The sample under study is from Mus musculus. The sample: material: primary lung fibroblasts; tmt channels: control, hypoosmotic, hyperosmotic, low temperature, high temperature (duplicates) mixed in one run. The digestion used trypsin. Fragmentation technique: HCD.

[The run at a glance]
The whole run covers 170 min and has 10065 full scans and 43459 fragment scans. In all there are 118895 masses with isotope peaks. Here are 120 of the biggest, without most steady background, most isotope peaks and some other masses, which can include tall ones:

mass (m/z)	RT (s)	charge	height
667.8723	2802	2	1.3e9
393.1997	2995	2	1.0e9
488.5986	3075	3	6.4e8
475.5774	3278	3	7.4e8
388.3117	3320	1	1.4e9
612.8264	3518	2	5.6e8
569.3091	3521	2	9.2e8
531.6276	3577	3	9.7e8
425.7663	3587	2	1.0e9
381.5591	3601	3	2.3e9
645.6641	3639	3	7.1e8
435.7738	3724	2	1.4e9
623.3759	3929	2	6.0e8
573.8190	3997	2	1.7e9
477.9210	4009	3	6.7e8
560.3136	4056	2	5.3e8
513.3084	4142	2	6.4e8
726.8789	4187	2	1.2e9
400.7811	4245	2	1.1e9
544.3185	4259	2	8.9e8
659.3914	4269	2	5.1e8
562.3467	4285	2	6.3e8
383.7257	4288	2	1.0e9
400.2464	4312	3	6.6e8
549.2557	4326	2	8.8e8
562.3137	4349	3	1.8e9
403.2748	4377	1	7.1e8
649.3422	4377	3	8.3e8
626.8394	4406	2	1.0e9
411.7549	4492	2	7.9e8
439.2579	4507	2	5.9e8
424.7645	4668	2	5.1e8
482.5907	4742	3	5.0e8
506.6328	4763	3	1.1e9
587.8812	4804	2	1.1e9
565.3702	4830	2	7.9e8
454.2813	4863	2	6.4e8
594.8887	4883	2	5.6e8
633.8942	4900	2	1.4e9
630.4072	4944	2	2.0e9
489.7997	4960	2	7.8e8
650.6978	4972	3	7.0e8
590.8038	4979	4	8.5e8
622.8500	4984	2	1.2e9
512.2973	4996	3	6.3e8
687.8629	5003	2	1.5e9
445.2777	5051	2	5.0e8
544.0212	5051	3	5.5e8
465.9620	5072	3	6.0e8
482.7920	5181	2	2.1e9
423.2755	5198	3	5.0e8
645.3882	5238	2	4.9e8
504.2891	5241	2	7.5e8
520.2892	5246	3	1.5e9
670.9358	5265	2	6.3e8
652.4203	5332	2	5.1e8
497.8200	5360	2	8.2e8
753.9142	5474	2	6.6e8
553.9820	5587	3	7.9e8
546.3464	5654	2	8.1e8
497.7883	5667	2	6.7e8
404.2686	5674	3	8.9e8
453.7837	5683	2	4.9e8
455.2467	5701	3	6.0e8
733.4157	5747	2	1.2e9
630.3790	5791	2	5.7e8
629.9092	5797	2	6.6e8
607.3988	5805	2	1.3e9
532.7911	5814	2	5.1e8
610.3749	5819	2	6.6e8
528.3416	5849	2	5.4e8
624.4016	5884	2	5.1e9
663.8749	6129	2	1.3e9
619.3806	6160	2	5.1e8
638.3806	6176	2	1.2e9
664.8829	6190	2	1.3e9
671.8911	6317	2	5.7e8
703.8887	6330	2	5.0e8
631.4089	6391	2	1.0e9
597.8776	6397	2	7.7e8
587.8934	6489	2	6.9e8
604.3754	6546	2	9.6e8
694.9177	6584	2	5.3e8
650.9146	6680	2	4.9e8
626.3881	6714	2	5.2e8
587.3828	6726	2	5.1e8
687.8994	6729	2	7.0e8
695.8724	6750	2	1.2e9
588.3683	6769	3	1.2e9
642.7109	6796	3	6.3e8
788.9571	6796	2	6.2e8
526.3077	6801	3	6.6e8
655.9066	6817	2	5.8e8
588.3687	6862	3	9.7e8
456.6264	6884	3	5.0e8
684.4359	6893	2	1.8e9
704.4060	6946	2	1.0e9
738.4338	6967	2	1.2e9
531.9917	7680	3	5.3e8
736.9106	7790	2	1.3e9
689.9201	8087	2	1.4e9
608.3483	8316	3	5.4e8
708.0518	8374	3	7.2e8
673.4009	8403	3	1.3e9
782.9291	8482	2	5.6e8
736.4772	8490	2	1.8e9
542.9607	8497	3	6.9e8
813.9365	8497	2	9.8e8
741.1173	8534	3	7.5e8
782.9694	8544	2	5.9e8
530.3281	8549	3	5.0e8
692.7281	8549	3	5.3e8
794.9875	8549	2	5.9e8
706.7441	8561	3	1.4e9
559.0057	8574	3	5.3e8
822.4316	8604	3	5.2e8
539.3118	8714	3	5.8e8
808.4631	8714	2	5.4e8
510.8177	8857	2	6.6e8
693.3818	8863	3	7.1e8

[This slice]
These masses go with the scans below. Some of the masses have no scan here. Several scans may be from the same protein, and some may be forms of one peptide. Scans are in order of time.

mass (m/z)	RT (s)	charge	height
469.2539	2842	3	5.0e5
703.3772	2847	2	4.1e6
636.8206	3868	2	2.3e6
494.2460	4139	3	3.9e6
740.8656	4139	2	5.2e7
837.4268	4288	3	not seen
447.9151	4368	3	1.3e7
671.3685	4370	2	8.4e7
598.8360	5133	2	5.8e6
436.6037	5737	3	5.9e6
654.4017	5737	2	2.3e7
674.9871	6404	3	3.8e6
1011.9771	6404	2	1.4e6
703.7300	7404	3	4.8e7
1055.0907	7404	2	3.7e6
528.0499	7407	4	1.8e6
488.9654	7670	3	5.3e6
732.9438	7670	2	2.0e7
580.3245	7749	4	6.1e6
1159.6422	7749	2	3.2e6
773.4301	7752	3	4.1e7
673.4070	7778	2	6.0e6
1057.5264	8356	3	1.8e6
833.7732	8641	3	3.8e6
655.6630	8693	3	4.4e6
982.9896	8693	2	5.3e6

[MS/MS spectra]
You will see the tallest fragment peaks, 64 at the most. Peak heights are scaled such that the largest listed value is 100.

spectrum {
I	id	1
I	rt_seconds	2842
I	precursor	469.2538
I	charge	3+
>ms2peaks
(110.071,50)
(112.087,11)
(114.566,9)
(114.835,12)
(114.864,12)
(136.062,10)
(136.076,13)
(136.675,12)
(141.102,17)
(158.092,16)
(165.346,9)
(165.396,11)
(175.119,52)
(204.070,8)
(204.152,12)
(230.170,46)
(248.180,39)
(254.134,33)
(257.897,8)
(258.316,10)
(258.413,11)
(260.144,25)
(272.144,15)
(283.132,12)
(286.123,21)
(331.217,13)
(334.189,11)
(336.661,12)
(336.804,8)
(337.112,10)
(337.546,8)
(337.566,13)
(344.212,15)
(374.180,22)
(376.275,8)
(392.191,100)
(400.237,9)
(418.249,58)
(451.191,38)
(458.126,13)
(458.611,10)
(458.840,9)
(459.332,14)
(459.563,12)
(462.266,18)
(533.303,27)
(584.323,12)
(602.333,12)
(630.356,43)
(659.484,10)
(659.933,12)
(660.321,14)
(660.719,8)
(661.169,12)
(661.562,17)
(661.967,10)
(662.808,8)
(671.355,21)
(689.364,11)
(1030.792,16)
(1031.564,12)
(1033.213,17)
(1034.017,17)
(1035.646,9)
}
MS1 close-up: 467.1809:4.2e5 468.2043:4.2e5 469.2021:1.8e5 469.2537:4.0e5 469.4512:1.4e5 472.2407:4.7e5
Candidate: (tmt)-TSPSSSPASLSR
Assignment confidence: 0.99
From: Choline-phosphate cytidylyltransferase A (Pcyt1a, P49586)
Interpreted peaks:
m/z 112.087: imm R-NH3
m/z 158.092: y_1-NH3
m/z 175.119: y_1
m/z 230.170: tag ion
m/z 331.217: b_1
m/z 400.237: b_2-H2O
m/z 418.249: b_2
m/z 462.266: y_4
m/z 533.303: y_5
m/z 584.323: b_4-H2O
m/z 602.333: b_4
m/z 630.356: y_6
m/z 671.355: b_5-H2O
m/z 689.364: b_5

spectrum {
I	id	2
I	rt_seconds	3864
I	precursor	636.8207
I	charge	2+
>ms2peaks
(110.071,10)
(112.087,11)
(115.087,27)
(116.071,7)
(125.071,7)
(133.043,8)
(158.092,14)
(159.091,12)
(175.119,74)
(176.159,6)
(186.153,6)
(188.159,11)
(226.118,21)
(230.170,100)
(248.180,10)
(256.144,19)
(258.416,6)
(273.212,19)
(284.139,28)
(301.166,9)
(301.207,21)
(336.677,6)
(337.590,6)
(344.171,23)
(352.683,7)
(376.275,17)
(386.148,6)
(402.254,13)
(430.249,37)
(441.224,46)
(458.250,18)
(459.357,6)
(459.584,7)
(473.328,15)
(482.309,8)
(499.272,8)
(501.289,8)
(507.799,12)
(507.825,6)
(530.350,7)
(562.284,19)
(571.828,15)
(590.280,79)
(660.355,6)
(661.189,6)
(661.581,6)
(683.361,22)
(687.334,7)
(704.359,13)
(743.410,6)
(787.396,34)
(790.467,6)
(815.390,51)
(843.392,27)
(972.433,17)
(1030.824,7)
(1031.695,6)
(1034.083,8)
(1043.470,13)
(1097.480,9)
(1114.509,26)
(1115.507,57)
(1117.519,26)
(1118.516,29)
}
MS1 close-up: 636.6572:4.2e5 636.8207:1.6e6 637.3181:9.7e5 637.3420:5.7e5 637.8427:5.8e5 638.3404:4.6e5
Candidate: (tmt)-AEC(cam)PQPWR
Assignment confidence: 0.99
From: Kelch-like protein 25 (Klhl25, Q8R2P1)
Interpreted peaks:
m/z 112.087: imm R-NH3
m/z 133.043: imm C(cam)
m/z 158.092: y_1-NH3
m/z 159.091: imm W
m/z 175.119: y_1
m/z 226.118: internal-PQ
m/z 230.170: tag ion
m/z 256.144: internal-PW-CO
m/z 273.212: a_1
m/z 284.139: internal-PW
m/z 301.207: b_1
m/z 344.171: y_2-NH3
m/z 386.148: internal-C(cam)PQ
m/z 402.254: a_2
m/z 430.249: b_2
m/z 441.224: y_3-NH3
m/z 458.250: y_3
m/z 562.284: a_3
m/z 590.280: b_3
m/z 683.361: y_5
m/z 687.334: b_4
m/z 787.396: a_5
m/z 815.390: b_5
m/z 843.392: y_6
m/z 972.433: y_7

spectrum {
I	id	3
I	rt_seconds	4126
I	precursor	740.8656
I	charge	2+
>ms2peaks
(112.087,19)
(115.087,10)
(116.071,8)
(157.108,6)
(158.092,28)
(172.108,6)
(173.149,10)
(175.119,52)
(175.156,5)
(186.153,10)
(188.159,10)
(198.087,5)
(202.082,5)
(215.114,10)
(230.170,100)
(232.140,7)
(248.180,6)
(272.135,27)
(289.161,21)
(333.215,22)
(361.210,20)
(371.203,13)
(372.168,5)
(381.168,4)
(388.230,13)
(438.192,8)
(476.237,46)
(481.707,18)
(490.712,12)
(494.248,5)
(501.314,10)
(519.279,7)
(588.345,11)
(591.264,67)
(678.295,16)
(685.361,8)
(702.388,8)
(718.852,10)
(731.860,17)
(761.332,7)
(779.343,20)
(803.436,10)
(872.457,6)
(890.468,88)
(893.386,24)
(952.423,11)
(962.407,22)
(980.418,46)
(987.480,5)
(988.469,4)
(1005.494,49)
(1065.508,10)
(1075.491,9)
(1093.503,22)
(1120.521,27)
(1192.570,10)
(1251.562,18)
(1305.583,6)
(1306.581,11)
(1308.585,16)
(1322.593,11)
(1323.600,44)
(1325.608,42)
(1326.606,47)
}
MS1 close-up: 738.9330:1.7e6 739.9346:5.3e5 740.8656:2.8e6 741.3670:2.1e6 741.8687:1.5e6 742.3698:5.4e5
Candidate: (tmt)-MDDSTNSLVGGR
Assignment confidence: 0.99
From: Starch-binding domain-containing protein 1 (Stbd1, Q8C7E7)
Interpreted peaks:
m/z 112.087: imm R-NH3
m/z 157.108: y_1-H2O
m/z 158.092: y_1-NH3
m/z 175.119: y_1
m/z 202.082: internal-NS
m/z 215.114: y_2-NH3
m/z 230.170: tag ion
m/z 232.140: y_2
m/z 272.135: y_3-NH3
m/z 289.161: y_3
m/z 333.215: a_1
m/z 361.210: b_1
m/z 371.203: y_4-NH3
m/z 388.230: y_4
m/z 476.237: b_2
m/z 494.248: y_10-H2O^2+
m/z 501.314: y_5
m/z 588.345: y_6
m/z 591.264: b_3
m/z 678.295: b_4
m/z 685.361: y_7-NH3
m/z 702.388: y_7
m/z 731.860: precursor-H2O^2+
m/z 761.332: b_5-H2O
m/z 779.343: b_5
m/z 803.436: y_8
m/z 872.457: y_9-H2O
m/z 890.468: y_9
m/z 893.386: b_6
m/z 952.423: a_7
m/z 962.407: b_7-H2O
m/z 980.418: b_7
m/z 987.480: y_10-H2O
m/z 988.469: y_10-NH3
m/z 1005.494: y_10
m/z 1065.508: a_8
m/z 1075.491: b_8-H2O
m/z 1093.503: b_8
m/z 1120.521: y_11
m/z 1192.570: b_9

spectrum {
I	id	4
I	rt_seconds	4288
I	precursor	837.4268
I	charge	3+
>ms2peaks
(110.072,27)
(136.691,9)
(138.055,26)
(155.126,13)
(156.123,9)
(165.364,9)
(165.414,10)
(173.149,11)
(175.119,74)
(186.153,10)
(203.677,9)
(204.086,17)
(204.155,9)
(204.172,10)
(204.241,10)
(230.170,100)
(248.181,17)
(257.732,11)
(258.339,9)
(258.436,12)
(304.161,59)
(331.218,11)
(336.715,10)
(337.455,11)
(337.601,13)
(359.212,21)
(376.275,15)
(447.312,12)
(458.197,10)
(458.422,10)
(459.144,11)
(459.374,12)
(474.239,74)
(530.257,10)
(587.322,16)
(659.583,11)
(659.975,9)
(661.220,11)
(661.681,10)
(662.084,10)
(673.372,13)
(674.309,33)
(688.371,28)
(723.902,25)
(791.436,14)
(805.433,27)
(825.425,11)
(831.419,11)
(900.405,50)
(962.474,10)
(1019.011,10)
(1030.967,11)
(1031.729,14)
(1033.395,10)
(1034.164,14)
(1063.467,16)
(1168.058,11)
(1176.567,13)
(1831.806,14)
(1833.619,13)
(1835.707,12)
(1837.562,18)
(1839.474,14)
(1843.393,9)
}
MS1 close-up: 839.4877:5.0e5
Candidate: (tmt)-EDITHTYK(tmt)YPEGSPEER selected as M+1
Assignment confidence: 0.99
From: Protein-glutamine gamma-glutamyltransferase 2 (Tgm2, P21981)
Interpreted peaks:
m/z 110.072: imm H
m/z 175.119: y_1
m/z 230.170: tag ion
m/z 304.161: y_2
m/z 331.218: a_1
m/z 359.212: b_1
m/z 474.239: b_2
m/z 530.257: y_4
m/z 587.322: b_3
m/z 674.309: y_6
m/z 688.371: b_4
m/z 723.902: b_8^2+
m/z 805.433: b_9^2+
m/z 825.425: b_5
m/z 831.419: precursor-NH3^3+
m/z 900.405: y_8
m/z 1063.467: y_9

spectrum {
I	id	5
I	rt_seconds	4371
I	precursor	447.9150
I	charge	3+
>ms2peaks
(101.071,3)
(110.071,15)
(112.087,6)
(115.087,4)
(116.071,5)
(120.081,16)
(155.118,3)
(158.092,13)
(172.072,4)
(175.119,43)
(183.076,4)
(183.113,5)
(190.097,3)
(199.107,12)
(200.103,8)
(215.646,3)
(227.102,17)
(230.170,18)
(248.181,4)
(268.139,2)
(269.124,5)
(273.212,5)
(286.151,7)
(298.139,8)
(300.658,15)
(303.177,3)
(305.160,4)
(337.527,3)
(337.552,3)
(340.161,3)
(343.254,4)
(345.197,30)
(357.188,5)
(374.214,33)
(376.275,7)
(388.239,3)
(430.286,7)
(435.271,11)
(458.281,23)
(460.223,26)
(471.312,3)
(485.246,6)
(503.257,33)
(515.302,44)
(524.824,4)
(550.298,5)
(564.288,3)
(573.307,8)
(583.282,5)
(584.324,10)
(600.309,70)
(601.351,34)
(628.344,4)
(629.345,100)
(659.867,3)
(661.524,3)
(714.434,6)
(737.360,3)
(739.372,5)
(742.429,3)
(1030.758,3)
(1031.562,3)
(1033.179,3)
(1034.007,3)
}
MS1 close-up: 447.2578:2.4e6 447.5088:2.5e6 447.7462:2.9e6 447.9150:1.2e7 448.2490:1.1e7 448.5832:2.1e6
Candidate: (tmt)-DLGNLPEAQR
Assignment confidence: 0.99
From: Starch-binding domain-containing protein 1 (Stbd1, Q8C7E7)
Interpreted peaks:
m/z 101.071: imm Q
m/z 112.087: imm R-NH3
m/z 158.092: y_1-NH3
m/z 172.072: internal-GN
m/z 175.119: y_1
m/z 199.107: internal-PE-CO
m/z 200.103: internal-AQ
m/z 227.102: internal-PE
m/z 230.170: tag ion
m/z 286.151: y_2-NH3
m/z 298.139: internal-PEA
m/z 300.658: y_5^2+
m/z 303.177: y_2
m/z 345.197: b_1
m/z 357.188: y_3-NH3
m/z 374.214: y_3
m/z 430.286: a_2
m/z 458.281: b_2
m/z 485.246: y_4-H2O
m/z 503.257: y_4
m/z 515.302: b_3
m/z 583.282: y_5-NH3
m/z 600.309: y_5
m/z 601.351: a_4
m/z 629.345: b_4
m/z 714.434: a_5
m/z 742.429: b_5

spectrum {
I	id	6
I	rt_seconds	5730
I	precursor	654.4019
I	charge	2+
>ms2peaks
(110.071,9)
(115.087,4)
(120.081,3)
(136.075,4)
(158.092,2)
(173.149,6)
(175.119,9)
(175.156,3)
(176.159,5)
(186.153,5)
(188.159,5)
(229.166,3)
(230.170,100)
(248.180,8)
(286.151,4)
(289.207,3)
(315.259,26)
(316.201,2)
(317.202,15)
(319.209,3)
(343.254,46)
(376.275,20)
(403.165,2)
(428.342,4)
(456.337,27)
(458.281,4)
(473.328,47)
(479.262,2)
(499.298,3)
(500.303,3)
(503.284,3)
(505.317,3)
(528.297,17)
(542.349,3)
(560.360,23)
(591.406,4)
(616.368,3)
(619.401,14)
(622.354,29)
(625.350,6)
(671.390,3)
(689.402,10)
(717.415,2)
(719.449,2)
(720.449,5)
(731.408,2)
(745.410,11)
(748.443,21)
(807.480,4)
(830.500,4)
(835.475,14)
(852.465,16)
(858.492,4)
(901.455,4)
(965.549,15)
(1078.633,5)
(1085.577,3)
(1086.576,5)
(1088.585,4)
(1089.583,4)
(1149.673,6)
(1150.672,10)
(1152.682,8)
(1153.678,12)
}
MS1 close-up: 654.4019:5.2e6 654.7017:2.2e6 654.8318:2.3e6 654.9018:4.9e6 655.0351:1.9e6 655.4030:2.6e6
Candidate: (tmt)-LLYESPK(tmt)
Assignment confidence: 0.99
From: Antigen peptide transporter 1 (Tap1, P21958)
Interpreted peaks:
m/z 136.075: imm Y
m/z 230.170: tag ion
m/z 315.259: a_1
m/z 343.254: b_1
m/z 376.275: y_1
m/z 428.342: a_2
m/z 456.337: b_2
m/z 473.328: y_2
m/z 542.349: y_3-H2O
m/z 560.360: y_3
m/z 591.406: a_3
m/z 619.401: b_3
m/z 671.390: y_4-H2O
m/z 689.402: y_4
m/z 720.449: a_4
m/z 748.443: b_4
m/z 807.480: a_5
m/z 835.475: b_5
m/z 852.465: y_5
m/z 965.549: y_6

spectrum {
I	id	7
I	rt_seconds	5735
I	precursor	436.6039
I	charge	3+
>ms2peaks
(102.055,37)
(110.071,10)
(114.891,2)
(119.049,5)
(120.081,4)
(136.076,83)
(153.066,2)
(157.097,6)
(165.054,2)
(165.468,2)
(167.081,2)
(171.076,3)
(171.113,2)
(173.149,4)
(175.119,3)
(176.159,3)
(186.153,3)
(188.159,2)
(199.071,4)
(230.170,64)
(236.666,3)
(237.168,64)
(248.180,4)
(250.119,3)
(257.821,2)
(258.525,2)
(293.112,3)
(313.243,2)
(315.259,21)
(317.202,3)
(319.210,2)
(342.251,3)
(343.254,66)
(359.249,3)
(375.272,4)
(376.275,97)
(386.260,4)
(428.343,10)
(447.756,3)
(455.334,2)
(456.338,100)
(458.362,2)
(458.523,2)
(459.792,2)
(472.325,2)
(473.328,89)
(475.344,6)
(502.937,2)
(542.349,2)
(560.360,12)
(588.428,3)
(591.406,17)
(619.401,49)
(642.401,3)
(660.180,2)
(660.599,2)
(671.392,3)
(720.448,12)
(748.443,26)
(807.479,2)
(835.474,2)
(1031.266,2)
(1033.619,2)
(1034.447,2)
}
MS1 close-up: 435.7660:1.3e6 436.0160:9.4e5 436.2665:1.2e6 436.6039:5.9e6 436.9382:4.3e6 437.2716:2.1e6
Same neutral mass as scan 6, at another charge and at about the same time. Shared peaks include that scan's b_1, b_2, b_3, b_4, b_5, y_1, y_2 and y_3.
Candidate: (tmt)-LLYESPK(tmt)
Assignment confidence: 0.98
From: Antigen peptide transporter 1 (Tap1, P21958)
Interpreted peaks:
m/z 102.055: imm E
m/z 136.076: imm Y
m/z 230.170: tag ion
m/z 237.168: y_2^2+
m/z 293.112: internal-YE
m/z 315.259: a_1
m/z 343.254: b_1
m/z 359.249: y_1-NH3
m/z 376.275: y_1
m/z 428.343: a_2
m/z 456.338: b_2
m/z 473.328: y_2
m/z 542.349: y_3-H2O
m/z 560.360: y_3
m/z 591.406: a_3
m/z 619.401: b_3
m/z 671.392: y_4-H2O
m/z 720.448: a_4
m/z 748.443: b_4
m/z 807.479: a_5
m/z 835.474: b_5

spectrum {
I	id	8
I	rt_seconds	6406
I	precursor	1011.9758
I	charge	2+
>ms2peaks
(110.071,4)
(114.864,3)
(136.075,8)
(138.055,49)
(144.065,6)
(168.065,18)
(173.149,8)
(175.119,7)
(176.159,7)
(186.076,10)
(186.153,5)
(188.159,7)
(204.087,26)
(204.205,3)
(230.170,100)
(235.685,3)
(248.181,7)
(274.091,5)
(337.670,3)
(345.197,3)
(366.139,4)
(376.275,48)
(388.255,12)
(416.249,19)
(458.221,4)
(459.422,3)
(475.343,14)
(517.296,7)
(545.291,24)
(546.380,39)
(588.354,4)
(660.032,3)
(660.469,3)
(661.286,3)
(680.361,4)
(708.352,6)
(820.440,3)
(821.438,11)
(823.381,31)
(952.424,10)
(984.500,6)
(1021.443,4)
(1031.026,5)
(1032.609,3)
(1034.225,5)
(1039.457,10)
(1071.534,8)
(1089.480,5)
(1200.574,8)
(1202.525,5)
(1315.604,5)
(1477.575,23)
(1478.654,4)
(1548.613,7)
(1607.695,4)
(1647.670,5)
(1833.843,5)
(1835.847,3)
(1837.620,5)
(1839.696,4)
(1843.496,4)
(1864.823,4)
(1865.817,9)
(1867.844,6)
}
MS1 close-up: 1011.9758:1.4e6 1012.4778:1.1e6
Candidate: (tmt)-WEYDESYC(cam)DAVK(tmt)
Assignment confidence: 0.99
From: Glycosaminoglycan xylosylkinase (Fam20b, Q8VCS3)
Interpreted peaks:
m/z 136.075: imm Y
m/z 230.170: tag ion
m/z 376.275: y_1
m/z 388.255: a_1
m/z 416.249: b_1
m/z 475.343: y_2
m/z 517.296: a_2
m/z 545.291: b_2
m/z 546.380: y_3
m/z 680.361: a_3
m/z 708.352: b_3
m/z 821.438: y_5
m/z 823.381: b_4
m/z 952.424: b_5
m/z 984.500: y_6
m/z 1021.443: b_6-H2O
m/z 1039.457: b_6
m/z 1071.534: y_7
m/z 1200.574: y_8
m/z 1202.525: b_7
m/z 1315.604: y_9
m/z 1477.575: b_9
m/z 1478.654: y_10
m/z 1548.613: b_10
m/z 1607.695: y_11
m/z 1647.670: b_11

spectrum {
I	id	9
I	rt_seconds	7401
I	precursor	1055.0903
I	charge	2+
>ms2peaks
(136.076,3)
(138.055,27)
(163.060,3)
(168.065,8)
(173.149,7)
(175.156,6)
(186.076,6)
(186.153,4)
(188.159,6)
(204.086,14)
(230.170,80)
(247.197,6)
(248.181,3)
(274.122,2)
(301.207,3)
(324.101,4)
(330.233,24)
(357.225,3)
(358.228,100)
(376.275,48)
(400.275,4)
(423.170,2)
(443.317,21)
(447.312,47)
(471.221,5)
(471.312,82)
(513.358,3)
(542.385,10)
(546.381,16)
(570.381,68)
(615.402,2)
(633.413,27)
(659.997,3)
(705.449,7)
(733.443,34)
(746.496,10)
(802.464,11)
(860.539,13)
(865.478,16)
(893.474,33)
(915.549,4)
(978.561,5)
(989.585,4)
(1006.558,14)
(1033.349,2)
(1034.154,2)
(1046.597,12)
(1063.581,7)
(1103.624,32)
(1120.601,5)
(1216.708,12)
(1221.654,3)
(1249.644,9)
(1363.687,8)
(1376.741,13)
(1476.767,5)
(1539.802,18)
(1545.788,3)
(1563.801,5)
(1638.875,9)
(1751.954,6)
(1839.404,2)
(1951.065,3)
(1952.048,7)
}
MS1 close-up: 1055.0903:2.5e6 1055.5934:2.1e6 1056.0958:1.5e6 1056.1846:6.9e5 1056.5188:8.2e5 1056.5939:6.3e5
Candidate: (tmt)-QIVYC(cam)IGGENLSVAK(tmt)
Assignment confidence: 0.99
From: 26S proteasome non-ATPase regulatory subunit 5 (Psmd5, Q8BJY1)
Interpreted peaks:
m/z 136.076: imm Y
m/z 230.170: tag ion
m/z 274.122: internal-C(cam)I
m/z 324.101: internal-YC(cam)
m/z 330.233: a_1
m/z 358.228: b_1
m/z 376.275: y_1
m/z 423.170: internal-VYC(cam)
m/z 443.317: a_2
m/z 447.312: y_2
m/z 471.312: b_2
m/z 542.385: a_3
m/z 546.381: y_3
m/z 570.381: b_3
m/z 615.402: y_4-H2O
m/z 633.413: y_4
m/z 705.449: a_4
m/z 733.443: b_4
m/z 746.496: y_5
m/z 860.539: y_6
m/z 865.478: a_5
m/z 893.474: b_5
m/z 978.561: a_6
m/z 989.585: y_7
m/z 1006.558: b_6
m/z 1046.597: y_8
m/z 1063.581: b_7
m/z 1103.624: y_9
m/z 1120.601: b_8
m/z 1216.708: y_10
m/z 1221.654: a_9
m/z 1249.644: b_9
m/z 1363.687: b_10
m/z 1376.741: y_11
m/z 1476.767: b_11
m/z 1539.802: y_12
m/z 1545.788: b_12-H2O
m/z 1563.801: b_12
m/z 1638.875: y_13
m/z 1751.954: y_14

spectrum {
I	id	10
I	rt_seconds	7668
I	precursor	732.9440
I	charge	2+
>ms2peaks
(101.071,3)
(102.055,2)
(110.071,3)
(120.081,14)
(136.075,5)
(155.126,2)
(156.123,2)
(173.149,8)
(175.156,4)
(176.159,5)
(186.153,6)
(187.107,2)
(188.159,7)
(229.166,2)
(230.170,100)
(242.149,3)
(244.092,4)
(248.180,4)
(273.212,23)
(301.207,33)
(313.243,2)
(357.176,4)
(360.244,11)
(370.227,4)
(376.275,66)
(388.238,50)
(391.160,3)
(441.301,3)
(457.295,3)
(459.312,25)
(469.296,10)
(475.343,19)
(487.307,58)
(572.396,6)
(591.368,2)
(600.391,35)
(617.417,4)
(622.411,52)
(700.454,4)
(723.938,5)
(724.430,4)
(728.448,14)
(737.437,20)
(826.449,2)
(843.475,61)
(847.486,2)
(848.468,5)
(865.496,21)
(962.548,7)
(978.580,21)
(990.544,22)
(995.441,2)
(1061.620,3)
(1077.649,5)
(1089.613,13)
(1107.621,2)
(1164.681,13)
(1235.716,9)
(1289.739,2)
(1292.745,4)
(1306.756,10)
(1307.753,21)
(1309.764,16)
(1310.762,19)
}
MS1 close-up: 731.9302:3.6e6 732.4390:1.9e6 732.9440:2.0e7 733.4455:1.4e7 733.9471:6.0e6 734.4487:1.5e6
Candidate: (tmt)-ASVIQDFVK(tmt)
Assignment confidence: 0.99
From: CGG triplet repeat-binding protein 1 (Cggbp1, Q8BHG9)
Interpreted peaks:
m/z 101.071: imm Q
m/z 120.081: imm F
m/z 187.107: internal-SV
m/z 230.170: tag ion
m/z 242.149: internal-IQ
m/z 244.092: internal-QD
m/z 273.212: a_1
m/z 301.207: b_1
m/z 357.176: internal-IQD
m/z 360.244: a_2
m/z 370.227: b_2-H2O
m/z 376.275: y_1
m/z 388.238: b_2
m/z 391.160: internal-QDF
m/z 459.312: a_3
m/z 469.296: b_3-H2O
m/z 475.343: y_2
m/z 487.307: b_3
m/z 572.396: a_4
m/z 600.391: b_4
m/z 622.411: y_3
m/z 700.454: a_5
m/z 723.938: precursor-H2O^2+
m/z 724.430: precursor-NH3^2+
m/z 728.448: b_5
m/z 737.437: y_4
m/z 826.449: b_6-NH3
m/z 843.475: b_6
m/z 847.486: y_5-H2O
m/z 848.468: y_5-NH3
m/z 865.496: y_5
m/z 962.548: a_7
m/z 978.580: y_6
m/z 990.544: b_7
m/z 1061.620: a_8
m/z 1077.649: y_7
m/z 1089.613: b_8
m/z 1164.681: y_8

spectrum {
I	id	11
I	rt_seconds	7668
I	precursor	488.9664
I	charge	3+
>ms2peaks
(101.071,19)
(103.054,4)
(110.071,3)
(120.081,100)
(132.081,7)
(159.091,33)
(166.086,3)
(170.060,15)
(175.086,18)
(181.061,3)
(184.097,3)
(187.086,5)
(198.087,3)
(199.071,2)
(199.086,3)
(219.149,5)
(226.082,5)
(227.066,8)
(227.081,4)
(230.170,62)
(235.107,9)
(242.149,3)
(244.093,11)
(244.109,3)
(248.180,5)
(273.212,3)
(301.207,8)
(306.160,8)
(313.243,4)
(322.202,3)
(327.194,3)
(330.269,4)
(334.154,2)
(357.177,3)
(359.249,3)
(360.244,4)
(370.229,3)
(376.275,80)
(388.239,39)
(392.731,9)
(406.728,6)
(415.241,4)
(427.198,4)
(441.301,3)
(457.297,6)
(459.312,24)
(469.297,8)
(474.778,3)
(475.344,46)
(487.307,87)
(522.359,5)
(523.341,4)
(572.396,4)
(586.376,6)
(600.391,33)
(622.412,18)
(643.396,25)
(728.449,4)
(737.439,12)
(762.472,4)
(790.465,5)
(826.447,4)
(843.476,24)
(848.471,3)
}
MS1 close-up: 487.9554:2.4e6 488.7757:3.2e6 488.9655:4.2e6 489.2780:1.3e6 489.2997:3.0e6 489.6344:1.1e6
Same neutral mass as scan 10, in a different charge state and at about the same time. The peaks in common include that scan's b_3, b_4, b_5, b_6, y_1, y_2, y_3 and y_4.
Candidate: (tmt)-ASVIQDFVK(tmt)
Assignment confidence: 0.99
From: CGG triplet repeat-binding protein 1 (Cggbp1, Q8BHG9)
Interpreted peaks:
m/z 101.071: imm Q
m/z 120.081: imm F
m/z 230.170: tag ion
m/z 242.149: internal-IQ
m/z 244.093: internal-QD
m/z 273.212: a_1
m/z 301.207: b_1
m/z 357.177: internal-IQD
m/z 359.249: y_1-NH3
m/z 360.244: a_2
m/z 370.229: b_2-H2O
m/z 376.275: y_1
m/z 388.239: b_2
m/z 459.312: a_3
m/z 469.297: b_3-H2O
m/z 475.344: y_2
m/z 487.307: b_3
m/z 572.396: a_4
m/z 600.391: b_4
m/z 622.412: y_3
m/z 728.449: b_5
m/z 737.439: y_4
m/z 826.447: b_6-NH3
m/z 843.476: b_6
m/z 848.471: y_5-NH3

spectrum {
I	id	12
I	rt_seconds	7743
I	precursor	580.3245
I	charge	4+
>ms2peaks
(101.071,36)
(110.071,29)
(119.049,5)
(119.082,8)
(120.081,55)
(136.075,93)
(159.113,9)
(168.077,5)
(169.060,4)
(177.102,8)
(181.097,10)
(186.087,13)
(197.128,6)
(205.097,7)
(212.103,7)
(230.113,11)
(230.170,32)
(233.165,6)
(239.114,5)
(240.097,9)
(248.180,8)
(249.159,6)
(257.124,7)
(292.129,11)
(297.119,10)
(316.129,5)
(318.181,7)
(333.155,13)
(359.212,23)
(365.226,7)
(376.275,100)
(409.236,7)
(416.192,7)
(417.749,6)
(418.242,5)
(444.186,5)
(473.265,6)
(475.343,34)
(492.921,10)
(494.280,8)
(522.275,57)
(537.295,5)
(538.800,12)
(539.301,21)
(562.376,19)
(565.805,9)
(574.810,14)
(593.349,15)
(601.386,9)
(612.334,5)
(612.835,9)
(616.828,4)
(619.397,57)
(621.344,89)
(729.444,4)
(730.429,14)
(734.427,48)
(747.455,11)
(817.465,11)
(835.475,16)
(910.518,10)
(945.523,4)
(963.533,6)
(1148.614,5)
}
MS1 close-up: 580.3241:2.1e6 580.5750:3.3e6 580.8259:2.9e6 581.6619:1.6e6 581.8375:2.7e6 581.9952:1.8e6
Candidate: (tmt)-EYVLTQQGFIYQGSVK(tmt)
Assignment confidence: 0.99
From: Protein-glutamine gamma-glutamyltransferase 2 (Tgm2, P21981)
Interpreted peaks:
m/z 101.071: imm Q
m/z 120.081: imm F
m/z 136.075: imm Y
m/z 177.102: internal-GF-CO
m/z 186.087: internal-QG
m/z 205.097: internal-GF
m/z 212.103: internal-TQ-H2O
m/z 230.113: internal-TQ
m/z 230.170: tag ion
m/z 257.124: internal-QQ
m/z 292.129: internal-YQ
m/z 318.181: internal-GFI
m/z 333.155: internal-QGF
m/z 359.212: b_1
m/z 365.226: y_5-H2O^2+
m/z 376.275: y_1
m/z 475.343: y_2
m/z 494.280: a_2
m/z 522.275: b_2
m/z 562.376: y_3
m/z 593.349: a_3
m/z 601.386: y_4-H2O
m/z 619.397: y_4
m/z 621.344: b_3
m/z 729.444: y_5-H2O
m/z 730.429: y_5-NH3
m/z 734.427: b_4
m/z 747.455: y_5
m/z 817.465: b_5-H2O
m/z 835.475: b_5
m/z 910.518: y_6
m/z 945.523: b_6-H2O
m/z 963.533: b_6
m/z 1148.614: b_8

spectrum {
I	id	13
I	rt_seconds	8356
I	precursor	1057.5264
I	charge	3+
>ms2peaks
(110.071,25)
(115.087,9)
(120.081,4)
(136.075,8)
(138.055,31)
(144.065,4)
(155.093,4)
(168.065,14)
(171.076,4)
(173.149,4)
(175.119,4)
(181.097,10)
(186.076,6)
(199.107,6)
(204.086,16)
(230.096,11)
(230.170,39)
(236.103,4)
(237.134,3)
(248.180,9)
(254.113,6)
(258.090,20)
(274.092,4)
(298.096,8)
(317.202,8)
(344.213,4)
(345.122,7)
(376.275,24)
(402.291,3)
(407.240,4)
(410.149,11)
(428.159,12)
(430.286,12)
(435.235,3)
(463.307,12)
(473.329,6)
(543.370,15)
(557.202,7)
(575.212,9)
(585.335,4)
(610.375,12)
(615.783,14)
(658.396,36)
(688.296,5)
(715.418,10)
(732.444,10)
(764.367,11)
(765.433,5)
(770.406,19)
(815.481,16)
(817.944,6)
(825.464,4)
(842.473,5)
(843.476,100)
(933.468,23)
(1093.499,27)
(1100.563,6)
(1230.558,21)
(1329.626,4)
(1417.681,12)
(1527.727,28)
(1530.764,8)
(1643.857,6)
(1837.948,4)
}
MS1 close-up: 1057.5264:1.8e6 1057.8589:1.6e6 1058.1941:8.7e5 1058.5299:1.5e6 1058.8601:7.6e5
Candidate: (tmt)-SLLDGQPC(cam)STELLPTVHC(cam)YC(cam)FSK(tmt)
Assignment confidence: 0.99
From: tRNA (guanine(37)-N(1))-methyltransferase (Trmt5, Q9D0C4)
Interpreted peaks:
m/z 110.071: imm H
m/z 120.081: imm F
m/z 136.075: imm Y
m/z 181.097: internal-PT-H2O
m/z 199.107: internal-PT
m/z 230.096: internal-PC(cam)-CO
m/z 230.170: tag ion
m/z 237.134: internal-VH
m/z 258.090: internal-PC(cam)
m/z 298.096: internal-HC(cam)
m/z 317.202: b_1
m/z 345.122: internal-PC(cam)S
m/z 376.275: y_1
m/z 402.291: a_2
m/z 430.286: b_2
m/z 435.235: internal-PTVH
m/z 463.307: y_2
m/z 543.370: b_3
m/z 575.212: internal-PC(cam)STE
m/z 610.375: y_3
m/z 615.783: y_7^2+
m/z 658.396: b_4
m/z 688.296: internal-PC(cam)STEL
m/z 715.418: b_5
m/z 764.367: y_10^2+
m/z 770.406: y_4
m/z 815.481: a_6
m/z 825.464: b_6-H2O
m/z 843.476: b_6
m/z 933.468: y_5
m/z 1093.499: y_6
m/z 1100.563: b_8
m/z 1230.558: y_7
m/z 1329.626: y_8
m/z 1417.681: b_11
m/z 1527.727: y_10
m/z 1530.764: b_12
m/z 1643.857: b_13

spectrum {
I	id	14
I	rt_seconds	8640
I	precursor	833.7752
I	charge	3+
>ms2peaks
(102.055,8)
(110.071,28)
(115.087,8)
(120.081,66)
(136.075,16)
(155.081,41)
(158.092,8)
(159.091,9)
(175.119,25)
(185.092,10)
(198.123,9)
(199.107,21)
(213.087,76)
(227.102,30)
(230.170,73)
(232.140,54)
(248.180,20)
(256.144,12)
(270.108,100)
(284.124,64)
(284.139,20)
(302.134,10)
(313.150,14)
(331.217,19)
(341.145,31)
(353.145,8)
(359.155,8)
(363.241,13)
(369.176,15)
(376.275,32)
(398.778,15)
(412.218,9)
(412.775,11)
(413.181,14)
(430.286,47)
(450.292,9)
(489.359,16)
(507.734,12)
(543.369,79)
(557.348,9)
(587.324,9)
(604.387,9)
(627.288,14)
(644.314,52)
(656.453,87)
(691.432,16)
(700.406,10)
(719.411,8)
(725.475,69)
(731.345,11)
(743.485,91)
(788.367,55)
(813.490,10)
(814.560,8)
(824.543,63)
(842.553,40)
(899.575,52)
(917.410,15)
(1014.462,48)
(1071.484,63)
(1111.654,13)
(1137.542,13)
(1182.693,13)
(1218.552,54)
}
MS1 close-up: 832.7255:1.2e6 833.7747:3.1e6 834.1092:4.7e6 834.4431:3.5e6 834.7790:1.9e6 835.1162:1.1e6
Candidate: (tmt)-TVLLSVGPDAVFGPEGSPWEGR
Assignment confidence: 0.99
From: Immunoglobulin superfamily member 3 (Igsf3, Q6ZQA6)
Interpreted peaks:
m/z 102.055: imm E
m/z 120.081: imm F
m/z 155.081: internal-GP
m/z 158.092: y_1-NH3
m/z 159.091: imm W
m/z 175.119: y_1
m/z 185.092: internal-SP
m/z 199.107: internal-PE-CO
m/z 213.087: internal-PD
m/z 227.102: internal-PE
m/z 230.170: tag ion
m/z 232.140: y_2
m/z 256.144: internal-PW-CO
m/z 270.108: internal-GPD
m/z 284.124: internal-PDA
m/z 284.139: internal-PW
m/z 331.217: b_1
m/z 341.145: internal-GPDA
m/z 369.176: internal-VGPD
m/z 413.181: internal-PWE
m/z 430.286: b_2
m/z 507.734: y_9^2+
m/z 543.369: b_3
m/z 627.288: y_5-NH3
m/z 644.314: y_5
m/z 656.453: b_4
m/z 725.475: b_5-H2O
m/z 731.345: y_6
m/z 743.485: b_5
m/z 788.367: y_7
m/z 814.560: a_6
m/z 824.543: b_6-H2O
m/z 842.553: b_6
m/z 899.575: b_7
m/z 917.410: y_8
m/z 1014.462: y_9
m/z 1071.484: y_10
m/z 1111.654: b_9
m/z 1182.693: b_10
m/z 1218.552: y_11

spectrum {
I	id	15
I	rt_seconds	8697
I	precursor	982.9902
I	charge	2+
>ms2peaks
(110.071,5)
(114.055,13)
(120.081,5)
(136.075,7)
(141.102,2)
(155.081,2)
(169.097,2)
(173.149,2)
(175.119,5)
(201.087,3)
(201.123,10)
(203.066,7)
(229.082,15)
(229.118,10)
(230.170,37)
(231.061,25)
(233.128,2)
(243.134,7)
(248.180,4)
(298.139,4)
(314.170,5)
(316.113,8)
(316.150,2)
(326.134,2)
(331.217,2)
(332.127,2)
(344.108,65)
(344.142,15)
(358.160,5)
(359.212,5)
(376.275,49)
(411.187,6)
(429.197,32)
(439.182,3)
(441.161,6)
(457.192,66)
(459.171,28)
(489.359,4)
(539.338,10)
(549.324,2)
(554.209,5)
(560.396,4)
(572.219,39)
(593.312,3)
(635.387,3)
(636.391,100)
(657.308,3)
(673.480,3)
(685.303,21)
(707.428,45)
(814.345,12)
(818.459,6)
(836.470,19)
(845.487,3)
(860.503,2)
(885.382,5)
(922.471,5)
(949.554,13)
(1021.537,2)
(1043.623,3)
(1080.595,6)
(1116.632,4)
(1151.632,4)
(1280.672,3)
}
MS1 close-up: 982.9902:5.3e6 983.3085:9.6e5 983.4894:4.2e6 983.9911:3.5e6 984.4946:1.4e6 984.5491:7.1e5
Candidate: (ac)-ADDIDIEAMLEAPYK(tmt)
Assignment confidence: 0.99
From: RNA-binding protein 39 (Rbm39, Q8VH51)
Interpreted peaks:
m/z 114.055: b_1
m/z 136.075: imm Y
m/z 141.102: internal-AP-CO
m/z 169.097: internal-AP
m/z 201.087: a_2
m/z 201.123: internal-DI-CO
m/z 203.066: internal-DD-CO
m/z 229.082: b_2
m/z 229.118: internal-DI
m/z 230.170: tag ion
m/z 231.061: internal-DD
m/z 243.134: internal-IE
m/z 298.139: internal-EAP
m/z 314.170: internal-IEA
m/z 316.113: a_3
m/z 332.127: internal-EAM
m/z 344.108: b_3
m/z 344.142: internal-DDI
m/z 358.160: internal-DIE
m/z 376.275: y_1
m/z 429.197: a_4
m/z 439.182: b_4-H2O
m/z 457.192: b_4
m/z 459.171: internal-DDID
m/z 539.338: y_2
m/z 554.209: b_5-H2O
m/z 572.219: b_5
m/z 636.391: y_3
m/z 657.308: a_6
m/z 685.303: b_6
m/z 707.428: y_4
m/z 814.345: b_7
m/z 818.459: y_5-H2O
m/z 836.470: y_5
m/z 885.382: b_8
m/z 949.554: y_6
m/z 1080.595: y_7
m/z 1151.632: y_8
m/z 1280.672: y_9

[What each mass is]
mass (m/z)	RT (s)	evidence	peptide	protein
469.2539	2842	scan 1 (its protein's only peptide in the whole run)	(tmt)-TSPSSSPASLSR	Pcyt1a (rests on one peptide)
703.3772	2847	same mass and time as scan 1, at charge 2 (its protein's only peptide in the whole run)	(tmt)-TSPSSSPASLSR	Pcyt1a (rests on one peptide)
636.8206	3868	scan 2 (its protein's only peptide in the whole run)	(tmt)-AEC(cam)PQPWR	Klhl25 (rests on one peptide)
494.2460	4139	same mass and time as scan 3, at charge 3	(tmt)-MDDSTNSLVGGR	Stbd1
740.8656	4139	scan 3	(tmt)-MDDSTNSLVGGR	Stbd1
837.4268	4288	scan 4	(tmt)-EDITHTYK(tmt)YPEGSPEER selected as M+1	Tgm2
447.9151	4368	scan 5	(tmt)-DLGNLPEAQR	Stbd1
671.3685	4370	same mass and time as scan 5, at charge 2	(tmt)-DLGNLPEAQR	Stbd1
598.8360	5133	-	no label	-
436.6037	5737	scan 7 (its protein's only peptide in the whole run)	(tmt)-LLYESPK(tmt)	Tap1 (rests on one peptide)
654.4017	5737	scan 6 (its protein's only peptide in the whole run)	(tmt)-LLYESPK(tmt)	Tap1 (rests on one peptide)
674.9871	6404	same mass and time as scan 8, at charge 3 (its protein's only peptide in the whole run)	(tmt)-WEYDESYC(cam)DAVK(tmt)	Fam20b (rests on one peptide)
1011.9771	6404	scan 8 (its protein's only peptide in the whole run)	(tmt)-WEYDESYC(cam)DAVK(tmt)	Fam20b (rests on one peptide)
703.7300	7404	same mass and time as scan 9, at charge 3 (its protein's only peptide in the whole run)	(tmt)-QIVYC(cam)IGGENLSVAK(tmt)	Psmd5 (rests on one peptide)
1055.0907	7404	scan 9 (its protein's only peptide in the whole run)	(tmt)-QIVYC(cam)IGGENLSVAK(tmt)	Psmd5 (rests on one peptide)
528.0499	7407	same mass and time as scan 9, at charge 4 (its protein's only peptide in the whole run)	(tmt)-QIVYC(cam)IGGENLSVAK(tmt)	Psmd5 (rests on one peptide)
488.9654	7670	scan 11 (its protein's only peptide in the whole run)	(tmt)-ASVIQDFVK(tmt)	Cggbp1 (rests on one peptide)
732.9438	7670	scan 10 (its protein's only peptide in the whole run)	(tmt)-ASVIQDFVK(tmt)	Cggbp1 (rests on one peptide)
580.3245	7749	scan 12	(tmt)-EYVLTQQGFIYQGSVK(tmt)	Tgm2
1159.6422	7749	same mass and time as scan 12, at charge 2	(tmt)-EYVLTQQGFIYQGSVK(tmt)	Tgm2
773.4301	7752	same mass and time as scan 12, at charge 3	(tmt)-EYVLTQQGFIYQGSVK(tmt)	Tgm2
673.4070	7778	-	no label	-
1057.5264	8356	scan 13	(tmt)-SLLDGQPC(cam)STELLPTVHC(cam)YC(cam)FSK(tmt)	Trmt5
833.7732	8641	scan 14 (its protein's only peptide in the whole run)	(tmt)-TVLLSVGPDAVFGPEGSPWEGR	Igsf3 (rests on one peptide)
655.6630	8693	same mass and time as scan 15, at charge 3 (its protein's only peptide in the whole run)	(ac)-ADDIDIEAMLEAPYK(tmt)	Rbm39 (rests on one peptide)
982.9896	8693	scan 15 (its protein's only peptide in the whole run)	(ac)-ADDIDIEAMLEAPYK(tmt)	Rbm39 (rests on one peptide)

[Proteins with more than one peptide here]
- Scans 3 and 5: 2 peptides of Starch-binding domain-containing protein 1 (Stbd1, Q8C7E7). These scans cover residues 92-101 and 217-228 of its 338 residues.
- Scans 4 and 12: 2 peptides of Protein-glutamine gamma-glutamyltransferase 2 (Tgm2, P21981). These scans cover residues 158-173 and 437-453 of its 686 residues.